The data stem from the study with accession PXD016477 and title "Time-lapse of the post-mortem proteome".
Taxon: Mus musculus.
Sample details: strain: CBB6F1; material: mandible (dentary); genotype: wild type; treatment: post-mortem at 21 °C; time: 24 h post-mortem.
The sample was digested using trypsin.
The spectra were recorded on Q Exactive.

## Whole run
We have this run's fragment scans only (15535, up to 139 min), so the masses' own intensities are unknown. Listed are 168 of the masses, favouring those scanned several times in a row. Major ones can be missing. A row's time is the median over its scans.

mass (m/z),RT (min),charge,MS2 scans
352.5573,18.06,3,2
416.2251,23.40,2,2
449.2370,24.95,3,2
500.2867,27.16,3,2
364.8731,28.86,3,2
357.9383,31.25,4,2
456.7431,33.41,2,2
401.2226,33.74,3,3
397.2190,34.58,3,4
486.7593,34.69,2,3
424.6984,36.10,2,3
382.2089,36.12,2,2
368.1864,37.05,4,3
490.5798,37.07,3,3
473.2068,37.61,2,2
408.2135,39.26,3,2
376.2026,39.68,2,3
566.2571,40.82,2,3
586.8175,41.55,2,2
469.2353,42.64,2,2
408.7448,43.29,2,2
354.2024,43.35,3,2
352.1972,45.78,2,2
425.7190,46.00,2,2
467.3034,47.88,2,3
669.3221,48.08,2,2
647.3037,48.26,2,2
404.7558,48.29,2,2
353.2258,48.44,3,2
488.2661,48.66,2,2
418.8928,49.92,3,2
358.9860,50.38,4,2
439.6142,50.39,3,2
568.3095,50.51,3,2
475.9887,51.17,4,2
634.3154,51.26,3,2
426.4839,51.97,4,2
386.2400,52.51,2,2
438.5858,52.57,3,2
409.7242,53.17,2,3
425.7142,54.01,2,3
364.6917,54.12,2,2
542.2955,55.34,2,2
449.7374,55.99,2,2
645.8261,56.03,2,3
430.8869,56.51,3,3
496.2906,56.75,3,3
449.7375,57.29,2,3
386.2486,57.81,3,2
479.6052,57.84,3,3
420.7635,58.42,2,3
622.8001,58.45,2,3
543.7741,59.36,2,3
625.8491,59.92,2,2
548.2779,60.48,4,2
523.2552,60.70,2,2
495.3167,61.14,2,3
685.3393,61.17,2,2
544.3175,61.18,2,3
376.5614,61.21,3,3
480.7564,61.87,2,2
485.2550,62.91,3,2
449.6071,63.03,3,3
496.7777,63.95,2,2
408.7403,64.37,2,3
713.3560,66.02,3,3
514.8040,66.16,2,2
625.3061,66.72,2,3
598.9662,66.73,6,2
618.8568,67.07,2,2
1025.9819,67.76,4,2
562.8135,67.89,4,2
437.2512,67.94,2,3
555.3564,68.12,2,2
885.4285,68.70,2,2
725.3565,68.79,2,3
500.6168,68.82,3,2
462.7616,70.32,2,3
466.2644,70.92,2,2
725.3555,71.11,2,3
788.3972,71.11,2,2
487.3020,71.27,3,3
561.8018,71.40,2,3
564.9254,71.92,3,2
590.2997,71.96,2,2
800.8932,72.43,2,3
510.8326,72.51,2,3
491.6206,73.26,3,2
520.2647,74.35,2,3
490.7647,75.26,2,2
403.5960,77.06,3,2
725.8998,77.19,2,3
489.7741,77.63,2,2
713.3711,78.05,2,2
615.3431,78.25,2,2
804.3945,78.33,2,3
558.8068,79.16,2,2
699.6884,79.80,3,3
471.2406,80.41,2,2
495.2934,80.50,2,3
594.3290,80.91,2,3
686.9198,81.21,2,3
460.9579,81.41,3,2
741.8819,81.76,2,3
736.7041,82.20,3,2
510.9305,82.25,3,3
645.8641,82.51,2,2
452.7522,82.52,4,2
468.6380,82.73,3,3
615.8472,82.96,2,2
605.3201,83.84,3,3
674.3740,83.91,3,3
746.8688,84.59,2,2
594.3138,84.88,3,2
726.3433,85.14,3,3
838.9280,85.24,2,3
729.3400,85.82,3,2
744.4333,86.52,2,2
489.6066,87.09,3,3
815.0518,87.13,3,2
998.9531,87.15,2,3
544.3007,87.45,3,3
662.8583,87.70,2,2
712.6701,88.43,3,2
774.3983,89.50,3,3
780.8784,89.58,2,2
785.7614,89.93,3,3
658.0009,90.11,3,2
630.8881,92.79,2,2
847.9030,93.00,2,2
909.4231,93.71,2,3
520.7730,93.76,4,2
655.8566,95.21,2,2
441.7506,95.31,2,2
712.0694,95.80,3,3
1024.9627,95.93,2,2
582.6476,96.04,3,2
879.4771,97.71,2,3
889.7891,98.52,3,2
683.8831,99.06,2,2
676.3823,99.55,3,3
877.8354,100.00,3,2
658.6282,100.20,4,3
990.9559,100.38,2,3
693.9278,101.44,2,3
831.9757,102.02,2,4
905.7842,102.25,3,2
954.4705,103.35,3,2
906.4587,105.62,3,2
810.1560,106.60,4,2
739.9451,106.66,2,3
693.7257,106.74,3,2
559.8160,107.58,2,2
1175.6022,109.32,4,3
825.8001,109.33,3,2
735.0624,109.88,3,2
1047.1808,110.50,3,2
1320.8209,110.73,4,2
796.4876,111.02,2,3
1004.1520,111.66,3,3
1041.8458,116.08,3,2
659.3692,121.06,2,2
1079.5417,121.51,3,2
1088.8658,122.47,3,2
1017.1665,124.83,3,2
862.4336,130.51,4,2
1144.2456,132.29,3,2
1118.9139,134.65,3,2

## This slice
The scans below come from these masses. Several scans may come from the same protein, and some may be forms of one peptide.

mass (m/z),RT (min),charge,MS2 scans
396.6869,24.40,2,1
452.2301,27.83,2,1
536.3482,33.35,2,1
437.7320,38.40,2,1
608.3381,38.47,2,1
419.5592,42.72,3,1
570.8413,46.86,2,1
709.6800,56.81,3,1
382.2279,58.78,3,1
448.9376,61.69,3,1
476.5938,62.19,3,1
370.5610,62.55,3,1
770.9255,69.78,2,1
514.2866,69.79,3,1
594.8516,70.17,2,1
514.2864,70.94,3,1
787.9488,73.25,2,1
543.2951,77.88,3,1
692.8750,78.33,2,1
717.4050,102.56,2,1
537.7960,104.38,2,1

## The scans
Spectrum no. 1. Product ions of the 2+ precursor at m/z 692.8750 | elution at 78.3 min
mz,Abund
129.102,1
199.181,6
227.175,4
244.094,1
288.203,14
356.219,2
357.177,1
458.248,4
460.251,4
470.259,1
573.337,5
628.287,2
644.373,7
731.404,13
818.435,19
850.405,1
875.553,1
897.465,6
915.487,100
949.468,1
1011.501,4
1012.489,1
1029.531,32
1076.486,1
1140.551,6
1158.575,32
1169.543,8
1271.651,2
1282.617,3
Peptide candidates:
1. LLENPSSALGDIR	99%
From: Cartilage intermediate layer protein 2 (Cilp2, D3Z7H8)
Peaks accounted for:
288.203,y2
460.251,y4
573.337,y5
644.373,y6
731.404,y7
818.435,y8
915.487,y9
458.248,y9^2+
1029.531,y10
1158.575,y11
1271.651,y12
227.175,b2
356.219,b3
470.259,b4
199.181,a2
244.094,internal EN
357.177,internal LEN

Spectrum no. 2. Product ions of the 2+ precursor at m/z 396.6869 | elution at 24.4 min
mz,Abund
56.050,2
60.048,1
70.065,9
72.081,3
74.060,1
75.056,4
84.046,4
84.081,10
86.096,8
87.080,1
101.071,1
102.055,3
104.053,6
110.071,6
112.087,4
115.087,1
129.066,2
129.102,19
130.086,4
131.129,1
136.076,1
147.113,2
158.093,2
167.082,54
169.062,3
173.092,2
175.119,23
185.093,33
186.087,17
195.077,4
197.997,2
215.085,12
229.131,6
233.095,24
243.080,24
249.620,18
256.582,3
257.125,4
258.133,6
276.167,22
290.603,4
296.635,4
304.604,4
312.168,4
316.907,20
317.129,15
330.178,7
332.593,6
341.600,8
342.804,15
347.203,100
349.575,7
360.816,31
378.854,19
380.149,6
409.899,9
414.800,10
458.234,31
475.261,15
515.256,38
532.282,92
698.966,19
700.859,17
Peptide candidates:
1. EMGQATR	98%
From: Cartilage intermediate layer protein 2 (Cilp2, D3Z7H8)
Peaks accounted for:
175.119,y1
276.167,y2
347.203,y3
475.261,y4
532.282,y5
158.093,y1-NH3
330.178,y3-NH3
458.234,y4-NH3
229.131,y4-H2O^2+
515.256,y5-NH3
258.133,y5-NH3^2+
243.080,b2-H2O
102.055,a1
233.095,a2
173.092,internal AT
186.087,internal GQ
257.125,internal GQA
317.129,internal MGQ
74.060,T immonium
101.071,Q immonium
104.053,M immonium
112.087,R-NH3 immonium

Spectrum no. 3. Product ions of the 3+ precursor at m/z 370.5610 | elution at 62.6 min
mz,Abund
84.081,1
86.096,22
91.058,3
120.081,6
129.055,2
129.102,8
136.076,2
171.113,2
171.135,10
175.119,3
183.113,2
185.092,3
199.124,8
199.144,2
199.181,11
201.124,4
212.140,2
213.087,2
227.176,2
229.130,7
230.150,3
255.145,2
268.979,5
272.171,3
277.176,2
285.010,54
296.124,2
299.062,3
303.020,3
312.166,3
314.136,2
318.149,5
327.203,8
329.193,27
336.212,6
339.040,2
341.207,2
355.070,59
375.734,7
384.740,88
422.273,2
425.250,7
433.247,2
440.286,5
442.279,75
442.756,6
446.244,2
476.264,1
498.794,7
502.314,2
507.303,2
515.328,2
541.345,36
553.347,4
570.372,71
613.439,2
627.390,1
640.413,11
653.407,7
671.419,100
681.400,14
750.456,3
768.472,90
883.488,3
Peptide candidates:
1. ILDPTKLGPR	99%
From: Inactive tyrosine-protein kinase 7 (Ptk7, Q8BKG3)
Peaks accounted for:
175.119,y1
272.171,y2
329.193,y3
442.279,y4
570.372,y5
671.419,y6
336.212,y6^2+
768.472,y7
384.740,y7^2+
498.794,y9^2+
227.176,b2
255.145,y2-NH3
312.166,y3-NH3
425.250,y4-NH3
553.347,y5-NH3
277.176,y5-NH3^2+
653.407,y6-H2O
750.456,y7-H2O
375.734,y7-H2O^2+
433.247,y8-H2O^2+
199.181,a2
171.113,internal LG
185.092,internal DP-CO
212.140,internal TK-H2O
213.087,internal DP
230.150,internal TK
296.124,internal DPT-H2O
314.136,internal DPT
327.203,internal PTK
440.286,internal PTKL
84.081,K-NH3 immonium
86.096,L/I immonium

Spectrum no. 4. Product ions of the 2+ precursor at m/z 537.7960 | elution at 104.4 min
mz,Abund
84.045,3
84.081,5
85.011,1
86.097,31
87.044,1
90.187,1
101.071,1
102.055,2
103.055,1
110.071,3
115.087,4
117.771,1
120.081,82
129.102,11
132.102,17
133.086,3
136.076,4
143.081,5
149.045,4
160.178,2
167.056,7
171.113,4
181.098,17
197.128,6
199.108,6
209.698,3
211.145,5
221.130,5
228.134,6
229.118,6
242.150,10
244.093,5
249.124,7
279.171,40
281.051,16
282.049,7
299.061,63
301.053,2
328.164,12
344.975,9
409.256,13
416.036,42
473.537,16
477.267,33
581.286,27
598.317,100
Peptide candidates:
1. AAVENLPTFL	95%
From: Importin subunit beta-1 (Kpnb1, P70168)
Peaks accounted for:
132.102,y1
279.171,y2
477.267,y4
143.081,b2
242.150,b3
598.317,b6
581.286,b6-NH3
115.087,a2
171.113,internal AV
181.098,internal PT-H2O
199.108,internal PT
211.145,internal LP
221.130,internal TF-CO
228.134,internal NL
229.118,internal VE
244.093,internal EN
249.124,internal TF
84.045,E-H2O immonium
86.097,L/I immonium
102.055,E immonium
120.081,F immonium

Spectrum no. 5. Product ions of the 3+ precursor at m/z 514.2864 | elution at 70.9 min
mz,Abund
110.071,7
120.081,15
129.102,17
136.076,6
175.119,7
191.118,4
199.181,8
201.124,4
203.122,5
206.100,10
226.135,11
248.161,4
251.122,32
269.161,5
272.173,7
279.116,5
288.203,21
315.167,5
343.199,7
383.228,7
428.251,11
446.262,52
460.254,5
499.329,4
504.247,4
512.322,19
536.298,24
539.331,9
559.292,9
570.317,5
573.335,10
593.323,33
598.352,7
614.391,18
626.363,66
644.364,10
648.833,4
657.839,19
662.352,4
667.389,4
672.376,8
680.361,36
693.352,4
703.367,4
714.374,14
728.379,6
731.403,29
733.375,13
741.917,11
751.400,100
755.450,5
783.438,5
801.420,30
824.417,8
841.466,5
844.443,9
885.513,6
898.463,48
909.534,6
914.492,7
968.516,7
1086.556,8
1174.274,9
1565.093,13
Compared with scan 1, the neutral mass is about 156.10 Da heavier. Shared peaks include that scan's y2, y4, y5 and y7. Moved by the same mass: scan 1's b3 to 512.322 (b4 here), b4 to 626.363 (b5 here).
Peptide candidates:
1. RLLENPSSALGDIR	99%
From: Cartilage intermediate layer protein 2 (Cilp2, D3Z7H8)
Peaks accounted for:
175.119,y1
288.203,y2
460.254,y4
573.335,y5
731.403,y7
512.322,b4
626.363,b5
968.516,b9
714.374,y7-NH3
898.463,y9-NH3

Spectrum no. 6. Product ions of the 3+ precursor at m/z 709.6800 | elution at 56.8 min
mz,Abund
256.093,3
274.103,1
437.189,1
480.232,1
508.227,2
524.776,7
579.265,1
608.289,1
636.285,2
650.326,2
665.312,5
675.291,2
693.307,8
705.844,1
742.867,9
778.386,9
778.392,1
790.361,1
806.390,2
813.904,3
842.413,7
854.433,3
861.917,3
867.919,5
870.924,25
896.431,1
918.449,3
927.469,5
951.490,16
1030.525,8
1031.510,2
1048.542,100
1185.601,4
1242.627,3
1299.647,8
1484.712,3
Peptide candidates:
1. GSELGGAAGQGGHPPGYTSLASR	99%
From: EMILIN-1 (Emilin1, Q99K41)
Peaks accounted for:
854.433,y8
951.490,y9
1048.542,y10
524.776,y10^2+
1185.601,y11
1242.627,y12
1299.647,y13
650.326,y13^2+
1484.712,y15
742.867,y15^2+
778.386,y16^2+
813.904,y17^2+
842.413,y18^2+
870.924,y19^2+
927.469,y20^2+
274.103,b3
1030.525,y10-H2O
1031.510,y10-NH3
705.844,y14-NH3^2+
861.917,y19-H2O^2+
256.093,b3-H2O

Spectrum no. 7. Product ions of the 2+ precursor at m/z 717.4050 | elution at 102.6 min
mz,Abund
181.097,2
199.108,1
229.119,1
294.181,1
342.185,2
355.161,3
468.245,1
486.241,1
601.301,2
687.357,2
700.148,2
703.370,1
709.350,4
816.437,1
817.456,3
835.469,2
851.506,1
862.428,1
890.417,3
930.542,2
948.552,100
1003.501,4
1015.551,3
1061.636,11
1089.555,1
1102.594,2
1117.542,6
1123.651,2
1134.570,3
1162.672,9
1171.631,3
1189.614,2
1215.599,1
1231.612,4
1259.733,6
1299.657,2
Peptide candidates:
1. SSPTIPSRLYSLL	99%
From: Cytochrome b-c1 complex subunit 9 (Uqcr10, Q8R1I1)
Peaks accounted for:
851.506,y7
948.552,y8
1061.636,y9
1162.672,y10
1259.733,y11
1102.594,b10
1189.614,b11
930.542,y8-H2O
355.161,b4-H2O
468.245,b5-H2O
1171.631,b11-H2O
181.097,internal PT-H2O
199.108,internal PT

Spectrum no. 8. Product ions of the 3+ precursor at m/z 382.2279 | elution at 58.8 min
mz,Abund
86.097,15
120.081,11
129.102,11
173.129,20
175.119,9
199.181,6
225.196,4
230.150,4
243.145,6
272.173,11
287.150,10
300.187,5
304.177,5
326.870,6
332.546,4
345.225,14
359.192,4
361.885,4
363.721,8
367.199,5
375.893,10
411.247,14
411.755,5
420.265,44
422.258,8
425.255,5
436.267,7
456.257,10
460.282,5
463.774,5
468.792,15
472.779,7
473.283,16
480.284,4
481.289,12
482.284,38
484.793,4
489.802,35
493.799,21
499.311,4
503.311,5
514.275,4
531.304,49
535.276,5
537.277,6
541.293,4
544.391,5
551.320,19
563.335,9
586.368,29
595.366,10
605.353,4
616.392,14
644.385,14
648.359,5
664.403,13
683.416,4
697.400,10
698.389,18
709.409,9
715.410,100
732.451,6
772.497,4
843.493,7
Peptide candidates:
1. SLTKELQGLR	99%
From: EMILIN-1 (Emilin1, Q99K41)
Peaks accounted for:
175.119,y1
345.225,y3
473.283,y4
586.368,y5
715.410,y6
422.258,y7^2+
472.779,y8^2+
456.257,y4-NH3
697.400,y6-H2O
698.389,y6-NH3
463.774,y8-H2O^2+
541.293,b5-H2O
173.129,a2
359.192,internal TKE
86.097,L/I immonium

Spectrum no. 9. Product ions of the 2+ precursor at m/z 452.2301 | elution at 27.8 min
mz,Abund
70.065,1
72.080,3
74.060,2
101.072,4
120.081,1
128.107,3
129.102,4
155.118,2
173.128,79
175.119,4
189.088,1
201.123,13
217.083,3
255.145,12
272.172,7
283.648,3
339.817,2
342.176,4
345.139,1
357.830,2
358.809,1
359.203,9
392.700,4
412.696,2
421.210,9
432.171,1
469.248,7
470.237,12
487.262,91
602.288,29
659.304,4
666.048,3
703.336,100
Peptide candidates:
1. TVTDQSPR	99%
From: Cartilage intermediate layer protein 2 (Cilp2, D3Z7H8)
Peaks accounted for:
175.119,y1
272.172,y2
359.203,y3
487.262,y4
602.288,y5
703.336,y6
201.123,b2
255.145,y2-NH3
342.176,y3-NH3
469.248,y4-H2O
470.237,y4-NH3
392.700,y7-H2O^2+
74.060,a1
173.128,a2
189.088,internal TD-CO
217.083,internal TD
345.139,internal TDQ
432.171,internal TDQS
70.065,P immonium
72.080,V immonium
101.072,Q immonium

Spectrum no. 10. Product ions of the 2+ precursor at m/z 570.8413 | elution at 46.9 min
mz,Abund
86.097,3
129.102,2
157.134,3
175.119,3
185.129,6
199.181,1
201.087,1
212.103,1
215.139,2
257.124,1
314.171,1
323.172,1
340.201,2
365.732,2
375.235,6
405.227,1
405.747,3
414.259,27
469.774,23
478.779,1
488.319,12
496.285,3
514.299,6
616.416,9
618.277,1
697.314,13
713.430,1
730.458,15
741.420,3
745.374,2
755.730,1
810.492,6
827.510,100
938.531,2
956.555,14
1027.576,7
Peptide candidates:
1. IAEPNKLTVR	99%
From: Sushi-repeat-containing protein SRPX (Srpx, Q9R0M3)
Peaks accounted for:
175.119,y1
375.235,y3
488.319,y4
616.416,y5
730.458,y6
365.732,y6^2+
827.510,y7
414.259,y7^2+
956.555,y8
478.779,y8^2+
514.299,y9^2+
185.129,b2
314.171,b3
713.430,y6-NH3
405.747,y7-NH3^2+
469.774,y8-H2O^2+
157.134,a2
201.087,internal AE
212.103,internal PN
215.139,internal LT
340.201,internal PNK
86.097,L/I immonium

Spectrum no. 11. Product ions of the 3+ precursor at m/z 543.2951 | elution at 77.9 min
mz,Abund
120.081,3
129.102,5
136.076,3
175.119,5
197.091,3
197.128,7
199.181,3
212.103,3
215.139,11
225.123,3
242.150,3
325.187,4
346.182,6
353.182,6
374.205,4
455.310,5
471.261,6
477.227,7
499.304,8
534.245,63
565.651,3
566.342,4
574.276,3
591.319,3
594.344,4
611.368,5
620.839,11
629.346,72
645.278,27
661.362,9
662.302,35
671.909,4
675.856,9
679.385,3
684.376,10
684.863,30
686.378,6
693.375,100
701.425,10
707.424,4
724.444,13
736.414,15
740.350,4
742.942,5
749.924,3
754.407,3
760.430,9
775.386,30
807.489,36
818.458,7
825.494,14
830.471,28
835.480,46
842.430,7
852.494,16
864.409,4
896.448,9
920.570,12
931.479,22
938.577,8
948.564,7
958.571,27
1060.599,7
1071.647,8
Peptide candidates:
1. ELQGLRGVLQGMNGR	99%
From: EMILIN-1 (Emilin1, Q99K41)
Peaks accounted for:
175.119,y1
346.182,y3
477.227,y4
534.245,y5
662.302,y6
775.386,y7
931.479,y9
629.346,y12^2+
693.375,y13^2+
749.924,y14^2+
645.278,y6-NH3
620.839,y12-NH3^2+
684.863,y13-NH3^2+
225.123,b2-H2O
353.182,b3-H2O
679.385,b6-H2O
736.414,b7-H2O
835.480,b8-H2O
948.564,b9-H2O
215.139,a2
242.150,internal LQ

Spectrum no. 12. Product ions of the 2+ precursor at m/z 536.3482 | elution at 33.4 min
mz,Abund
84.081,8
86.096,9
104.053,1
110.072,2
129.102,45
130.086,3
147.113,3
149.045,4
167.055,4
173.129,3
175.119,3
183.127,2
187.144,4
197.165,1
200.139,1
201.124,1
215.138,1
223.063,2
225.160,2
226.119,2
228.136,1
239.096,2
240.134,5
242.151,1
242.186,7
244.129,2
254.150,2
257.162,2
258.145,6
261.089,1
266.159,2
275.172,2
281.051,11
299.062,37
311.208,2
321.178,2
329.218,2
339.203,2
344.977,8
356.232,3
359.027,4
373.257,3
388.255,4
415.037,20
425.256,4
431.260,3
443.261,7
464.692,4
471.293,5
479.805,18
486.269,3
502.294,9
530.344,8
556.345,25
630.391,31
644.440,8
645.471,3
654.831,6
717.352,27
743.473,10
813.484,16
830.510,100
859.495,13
Peptide candidates:
1. LKSIKNIQK	99%
From: ATP synthase F(1) complex subunit gamma, mitochondrial (Atp5f1c, Q91VR2)
Peaks accounted for:
147.113,y1
275.172,y2
388.255,y3
502.294,y4
630.391,y5
743.473,y6
830.510,y7
479.805,y8^2+
242.186,b2
329.218,b3
129.102,y1-H2O
130.086,y1-NH3
257.162,y2-H2O
258.145,y2-NH3
813.484,y7-NH3
471.293,y8-NH3^2+
225.160,b2-NH3
311.208,b3-H2O
173.129,internal SI-CO
200.139,internal NI-CO
201.124,internal SI
228.136,internal NI
242.151,internal IQ
356.232,internal IKN
443.261,internal SIKN
84.081,K-NH3 immonium
86.096,L/I immonium

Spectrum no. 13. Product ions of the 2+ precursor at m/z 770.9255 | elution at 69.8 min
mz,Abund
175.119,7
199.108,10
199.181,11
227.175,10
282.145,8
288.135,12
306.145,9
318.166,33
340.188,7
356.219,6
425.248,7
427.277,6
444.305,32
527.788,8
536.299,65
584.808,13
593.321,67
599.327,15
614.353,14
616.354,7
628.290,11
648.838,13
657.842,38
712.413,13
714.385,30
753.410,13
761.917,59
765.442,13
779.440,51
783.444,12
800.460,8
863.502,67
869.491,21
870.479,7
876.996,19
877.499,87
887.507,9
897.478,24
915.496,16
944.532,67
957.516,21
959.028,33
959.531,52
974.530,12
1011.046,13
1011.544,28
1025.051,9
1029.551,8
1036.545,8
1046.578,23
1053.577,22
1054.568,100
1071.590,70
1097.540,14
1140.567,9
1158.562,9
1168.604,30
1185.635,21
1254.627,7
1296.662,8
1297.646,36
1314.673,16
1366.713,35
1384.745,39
Compared with scan 1, this peptide measures about 156.10 Da heavier. The peaks in common include scan 1's b2 and b3. Shifted by that mass: that scan's y2 to 444.305 (y3 here), y4 to 616.354 (y5 here), y7 to 887.507 (y8 here), y8 to 974.530 (y9 here), y9 to 1071.590 (y10 here).
Peptide candidates:
1. LLENPSSALGDIRR	99%
From: Cartilage intermediate layer protein 2 (Cilp2, D3Z7H8)
Peaks accounted for:
175.119,y1
444.305,y3
616.354,y5
887.507,y8
974.530,y9
1071.590,y10
536.299,y10^2+
1185.635,y11
593.321,y11^2+
1314.673,y12
657.842,y12^2+
714.385,y13^2+
227.175,b2
356.219,b3
1097.540,b11
427.277,y3-NH3
599.327,y5-NH3
712.413,y6-NH3
783.444,y7-NH3
869.491,y8-H2O
870.479,y8-NH3
957.516,y9-NH3
1053.577,y10-H2O
1054.568,y10-NH3
527.788,y10-NH3^2+
1168.604,y11-NH3
584.808,y11-NH3^2+
1296.662,y12-H2O
1297.646,y12-NH3
648.838,y12-H2O^2+
199.181,a2
761.917,precursor-H2O^2+

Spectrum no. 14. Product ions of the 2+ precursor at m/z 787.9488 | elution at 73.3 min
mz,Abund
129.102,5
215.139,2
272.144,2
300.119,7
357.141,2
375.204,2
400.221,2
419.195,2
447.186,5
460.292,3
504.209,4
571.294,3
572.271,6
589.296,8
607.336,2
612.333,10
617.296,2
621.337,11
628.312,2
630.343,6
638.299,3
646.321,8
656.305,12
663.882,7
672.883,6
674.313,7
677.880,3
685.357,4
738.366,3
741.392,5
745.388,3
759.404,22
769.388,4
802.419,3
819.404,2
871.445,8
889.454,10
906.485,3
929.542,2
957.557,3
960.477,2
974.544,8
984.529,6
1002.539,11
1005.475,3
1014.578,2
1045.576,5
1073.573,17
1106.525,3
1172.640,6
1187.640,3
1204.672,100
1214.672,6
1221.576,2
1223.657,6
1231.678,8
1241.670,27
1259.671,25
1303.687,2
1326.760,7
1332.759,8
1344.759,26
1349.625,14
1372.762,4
Peptide candidates:
1. ELKPARVYGTGSLAL	99%
From: ATP synthase F(1) complex subunit gamma, mitochondrial (Atp5f1c, Q91VR2)
Peaks accounted for:
1204.672,y12
1332.759,y13
957.557,b8
1014.578,b9
1172.640,b11
1259.671,b12
630.343,b12^2+
1372.762,b13
1187.640,y12-NH3
1241.670,b12-H2O
621.337,b12-H2O^2+
677.880,b13-H2O^2+
215.139,a2
1231.678,a12
1344.759,a13

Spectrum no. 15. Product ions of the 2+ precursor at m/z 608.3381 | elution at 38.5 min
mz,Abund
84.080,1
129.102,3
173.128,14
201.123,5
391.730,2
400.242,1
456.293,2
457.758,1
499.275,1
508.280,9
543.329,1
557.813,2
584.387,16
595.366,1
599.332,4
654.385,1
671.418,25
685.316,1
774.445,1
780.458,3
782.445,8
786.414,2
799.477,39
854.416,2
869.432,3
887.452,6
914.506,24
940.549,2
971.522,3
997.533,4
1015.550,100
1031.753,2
Relative to scan 9, the neutral mass is about 312.22 Da heavier. The peaks in common include scan 9's b2. Shifted by that mass: that scan's y2 to 584.387 (y5 here), y3 to 671.418 (y6 here), y4 to 799.477 (y7 here), y5 to 914.506 (y8 here), y6 to 1015.550 (y9 here).
Peptide candidates:
1. TVTDQSPRLAK	99%
From: Cartilage intermediate layer protein 2 (Cilp2, D3Z7H8)
Peaks accounted for:
584.387,y5
671.418,y6
799.477,y7
400.242,y7^2+
914.506,y8
457.758,y8^2+
1015.550,y9
508.280,y9^2+
557.813,y10^2+
201.123,b2
129.102,y1-H2O
782.445,y7-NH3
391.730,y7-NH3^2+
997.533,y9-H2O
499.275,y9-H2O^2+
173.128,a2
599.332,precursor-H2O^2+
84.080,K-NH3 immonium

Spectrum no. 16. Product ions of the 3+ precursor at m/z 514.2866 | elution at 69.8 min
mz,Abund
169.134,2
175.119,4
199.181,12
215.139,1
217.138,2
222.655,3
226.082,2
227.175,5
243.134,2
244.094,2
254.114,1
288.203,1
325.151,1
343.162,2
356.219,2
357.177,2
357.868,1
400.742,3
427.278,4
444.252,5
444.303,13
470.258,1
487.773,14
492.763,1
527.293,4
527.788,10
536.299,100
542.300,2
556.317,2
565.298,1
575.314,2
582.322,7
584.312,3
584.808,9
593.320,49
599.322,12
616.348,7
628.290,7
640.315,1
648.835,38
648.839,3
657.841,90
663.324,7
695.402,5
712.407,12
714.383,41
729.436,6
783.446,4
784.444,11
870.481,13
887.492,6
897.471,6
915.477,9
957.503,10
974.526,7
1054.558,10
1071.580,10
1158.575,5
The same neutral mass as scan 13, at another charge and at about the same time. Recurring here: that scan's y3, y5, y9, y10, y10^2+, y11^2+, y12^2+ and y13^2+.
Peptide candidates:
1. LLENPSSALGDIRR	99%
From: Cartilage intermediate layer protein 2 (Cilp2, D3Z7H8)
Peaks accounted for:
175.119,y1
444.303,y3
222.655,y3^2+
616.348,y5
729.436,y6
400.742,y7^2+
444.252,y8^2+
974.526,y9
487.773,y9^2+
1071.580,y10
536.299,y10^2+
593.320,y11^2+
657.841,y12^2+
714.383,y13^2+
227.175,b2
356.219,b3
470.258,b4
427.278,y3-NH3
542.300,y4-NH3
599.322,y5-NH3
712.407,y6-NH3
783.446,y7-NH3
870.481,y8-NH3
957.503,y9-NH3
1054.558,y10-NH3
527.293,y10-H2O^2+
527.788,y10-NH3^2+
584.312,y11-H2O^2+
584.808,y11-NH3^2+
648.835,y12-H2O^2+
199.181,a2
215.139,internal LE-CO
226.082,internal EN-H2O
243.134,internal LE
244.094,internal EN
343.162,internal PSSA
357.177,internal LEN

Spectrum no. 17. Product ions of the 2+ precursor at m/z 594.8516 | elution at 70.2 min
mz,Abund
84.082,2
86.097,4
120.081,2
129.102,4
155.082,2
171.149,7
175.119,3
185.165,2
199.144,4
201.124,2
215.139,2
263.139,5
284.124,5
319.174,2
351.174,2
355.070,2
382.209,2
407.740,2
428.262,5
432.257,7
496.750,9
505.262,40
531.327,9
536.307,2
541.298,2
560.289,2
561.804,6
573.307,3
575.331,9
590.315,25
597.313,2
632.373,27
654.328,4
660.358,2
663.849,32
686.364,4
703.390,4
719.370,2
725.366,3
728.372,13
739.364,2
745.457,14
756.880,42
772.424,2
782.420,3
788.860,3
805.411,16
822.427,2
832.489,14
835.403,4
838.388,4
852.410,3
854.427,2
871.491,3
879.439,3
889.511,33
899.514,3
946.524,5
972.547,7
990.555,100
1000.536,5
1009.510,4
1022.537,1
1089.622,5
Peptide candidates:
1. VVTGSLTVLSGR	99%
From: EMILIN-1 (Emilin1, Q99K41)
Peaks accounted for:
175.119,y1
319.174,y3
432.257,y4
531.327,y5
632.373,y6
745.457,y7
832.489,y8
889.511,y9
990.555,y10
1089.622,y11
199.144,b2
407.740,y8-H2O^2+
972.547,y10-H2O
536.307,y11-H2O^2+
171.149,a2
201.124,internal VT
215.139,internal LT
86.097,L/I immonium

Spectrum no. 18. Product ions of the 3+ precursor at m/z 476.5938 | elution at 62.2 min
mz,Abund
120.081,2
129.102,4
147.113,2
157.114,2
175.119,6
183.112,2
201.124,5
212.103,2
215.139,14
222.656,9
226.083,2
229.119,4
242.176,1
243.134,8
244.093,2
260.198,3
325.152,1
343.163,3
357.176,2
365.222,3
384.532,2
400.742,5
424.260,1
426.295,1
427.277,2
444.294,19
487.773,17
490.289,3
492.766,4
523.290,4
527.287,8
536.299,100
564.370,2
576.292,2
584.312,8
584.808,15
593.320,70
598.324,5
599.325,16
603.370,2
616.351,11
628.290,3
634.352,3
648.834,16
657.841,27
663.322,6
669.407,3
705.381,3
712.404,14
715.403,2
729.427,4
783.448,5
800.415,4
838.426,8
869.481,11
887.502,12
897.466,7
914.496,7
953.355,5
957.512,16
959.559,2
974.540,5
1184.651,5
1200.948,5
Against scan 13, the neutral mass is about 113.08 Da lighter. Shared peaks include scan 13's y1, y5, y8, y9, y10^2+, y11^2+ and y12^2+.
Peptide candidates:
1. LENPSSALGDIRR	99%
From: Cartilage intermediate layer protein 2 (Cilp2, D3Z7H8)
Peaks accounted for:
175.119,y1
222.656,y3^2+
616.351,y5
365.222,y6^2+
400.742,y7^2+
887.502,y8
974.540,y9
487.773,y9^2+
536.299,y10^2+
593.320,y11^2+
657.841,y12^2+
243.134,b2
357.176,b3
628.290,b6
426.295,y3-H2O
427.277,y3-NH3
599.325,y5-NH3
712.404,y6-NH3
783.448,y7-NH3
957.512,y9-NH3
527.287,y10-H2O^2+
584.312,y11-H2O^2+
584.808,y11-NH3^2+
648.834,y12-H2O^2+
215.139,a2
201.124,internal DI-CO
212.103,internal NP
226.083,internal EN-H2O
229.119,internal DI
244.093,internal EN
343.163,internal PSSA

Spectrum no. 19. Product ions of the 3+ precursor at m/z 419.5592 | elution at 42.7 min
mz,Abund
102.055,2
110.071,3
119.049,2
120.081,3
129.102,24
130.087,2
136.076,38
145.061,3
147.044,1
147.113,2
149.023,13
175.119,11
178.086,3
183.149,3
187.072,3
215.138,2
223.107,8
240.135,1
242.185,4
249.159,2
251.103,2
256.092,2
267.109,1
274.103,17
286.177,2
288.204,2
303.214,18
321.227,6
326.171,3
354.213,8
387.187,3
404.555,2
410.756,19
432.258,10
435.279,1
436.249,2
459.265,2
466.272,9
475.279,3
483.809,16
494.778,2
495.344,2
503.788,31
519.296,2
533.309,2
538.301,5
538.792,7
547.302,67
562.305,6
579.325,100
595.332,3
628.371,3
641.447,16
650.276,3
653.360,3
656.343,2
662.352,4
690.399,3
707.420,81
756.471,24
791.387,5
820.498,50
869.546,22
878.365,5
Peptide candidates: no peptide assigned

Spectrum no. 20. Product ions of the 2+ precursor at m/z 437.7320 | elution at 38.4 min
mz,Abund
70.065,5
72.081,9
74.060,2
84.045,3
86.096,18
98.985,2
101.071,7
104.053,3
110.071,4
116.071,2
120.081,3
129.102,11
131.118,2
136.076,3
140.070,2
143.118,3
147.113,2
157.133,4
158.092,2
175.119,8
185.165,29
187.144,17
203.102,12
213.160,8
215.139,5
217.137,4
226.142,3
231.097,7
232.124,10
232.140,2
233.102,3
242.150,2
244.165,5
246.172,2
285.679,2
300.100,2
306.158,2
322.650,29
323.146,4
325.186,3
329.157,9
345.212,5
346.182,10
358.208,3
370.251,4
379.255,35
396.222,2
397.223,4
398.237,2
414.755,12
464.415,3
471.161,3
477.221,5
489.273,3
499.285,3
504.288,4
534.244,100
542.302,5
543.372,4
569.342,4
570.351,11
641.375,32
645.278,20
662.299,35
Relative to scan 11, this peptide measures about 753.41 Da lighter. Recurring here: that scan's y1, y3, y4, y5 and y6.
Peptide candidates:
1. VLQGMNGR	99%
From: EMILIN-1 (Emilin1, Q99K41)
Peaks accounted for:
175.119,y1
232.140,y2
346.182,y3
477.221,y4
534.244,y5
662.299,y6
213.160,b2
398.237,b4
158.092,y1-NH3
329.157,y3-NH3
645.278,y6-NH3
323.146,y6-NH3^2+
185.165,a2
242.150,internal LQ
72.081,V immonium
84.045,Q-NH3 immonium
86.096,L/I immonium
101.071,Q immonium
104.053,M immonium

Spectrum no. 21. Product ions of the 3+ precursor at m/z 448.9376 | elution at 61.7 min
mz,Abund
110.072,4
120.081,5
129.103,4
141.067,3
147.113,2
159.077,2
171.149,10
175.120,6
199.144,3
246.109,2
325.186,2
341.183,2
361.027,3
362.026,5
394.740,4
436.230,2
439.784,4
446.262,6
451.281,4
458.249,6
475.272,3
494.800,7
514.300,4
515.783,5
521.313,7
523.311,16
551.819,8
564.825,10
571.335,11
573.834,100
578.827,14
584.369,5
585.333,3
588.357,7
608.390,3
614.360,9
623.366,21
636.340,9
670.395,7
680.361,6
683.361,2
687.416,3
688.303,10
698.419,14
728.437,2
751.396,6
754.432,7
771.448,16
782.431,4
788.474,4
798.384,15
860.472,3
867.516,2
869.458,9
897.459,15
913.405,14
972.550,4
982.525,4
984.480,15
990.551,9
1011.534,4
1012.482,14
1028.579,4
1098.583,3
Compared with scan 17, the neutral mass is about 156.10 Da heavier. The peaks in common include scan 17's b2 and y1. Moved by the same mass: scan 17's y3 to 475.272 (y4 here), y4 to 588.357 (y5 here), y5 to 687.416 (y6 here), y6 to 788.474 (y7 here).
Peptide candidates:
1. VVTGSLTVLSGRR	99%
From: EMILIN-1 (Emilin1, Q99K41)
Peaks accounted for:
175.120,y1
475.272,y4
588.357,y5
687.416,y6
788.474,y7
394.740,y7^2+
451.281,y8^2+
494.800,y9^2+
523.311,y10^2+
573.834,y11^2+
623.366,y12^2+
199.144,b2
458.249,y4-NH3
571.335,y5-NH3
670.395,y6-NH3
771.448,y7-NH3
1028.579,y10-NH3
514.300,y10-H2O^2+
564.825,y11-H2O^2+
614.360,y12-H2O^2+
171.149,a2
141.067,internal TG-H2O
159.077,internal TG
246.109,internal TGS

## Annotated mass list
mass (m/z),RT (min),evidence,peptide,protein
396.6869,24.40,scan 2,EMGQATR,Cilp2
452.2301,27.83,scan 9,TVTDQSPR,Cilp2
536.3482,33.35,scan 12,LKSIKNIQK,Atp5f1c
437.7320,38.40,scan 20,VLQGMNGR,Emilin1
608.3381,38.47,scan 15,TVTDQSPRLAK,Cilp2
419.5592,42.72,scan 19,unknown,-
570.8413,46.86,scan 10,IAEPNKLTVR,Srpx
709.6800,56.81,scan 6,GSELGGAAGQGGHPPGYTSLASR,Emilin1
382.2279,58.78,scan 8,SLTKELQGLR,Emilin1
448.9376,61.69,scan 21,VVTGSLTVLSGRR,Emilin1
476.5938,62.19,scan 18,LENPSSALGDIRR,Cilp2
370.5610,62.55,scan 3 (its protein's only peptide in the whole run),ILDPTKLGPR,Ptk7 (rests on one peptide)
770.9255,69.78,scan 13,LLENPSSALGDIRR,Cilp2
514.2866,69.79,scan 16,LLENPSSALGDIRR,Cilp2
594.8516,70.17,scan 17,VVTGSLTVLSGR,Emilin1
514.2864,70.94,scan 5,RLLENPSSALGDIR,Cilp2
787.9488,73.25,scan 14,ELKPARVYGTGSLAL,Atp5f1c
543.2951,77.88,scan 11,ELQGLRGVLQGMNGR,Emilin1
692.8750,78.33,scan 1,LLENPSSALGDIR,Cilp2
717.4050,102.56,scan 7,SSPTIPSRLYSLL,Uqcr10
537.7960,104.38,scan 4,AAVENLPTFL,Kpnb1

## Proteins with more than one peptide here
- Scans 1, 2, 5, 9, 13, 15, 16 and 18: 7 peptides of Cartilage intermediate layer protein 2 (Cilp2, D3Z7H8). These scans cover residues 1069-1079 and 1122-1143 of its 1162 residues.
- Scans 6, 8, 11, 17, 20 and 21: 6 peptides of EMILIN-1 (Emilin1, Q99K41). These scans cover residues 189-207 and 372-407 of its 1017 residues.
- Scans 12 and 14: 2 peptides of ATP synthase F(1) complex subunit gamma, mitochondrial (Atp5f1c, Q91VR2). These scans cover residues 35-43 and 62-76 of its 298 residues.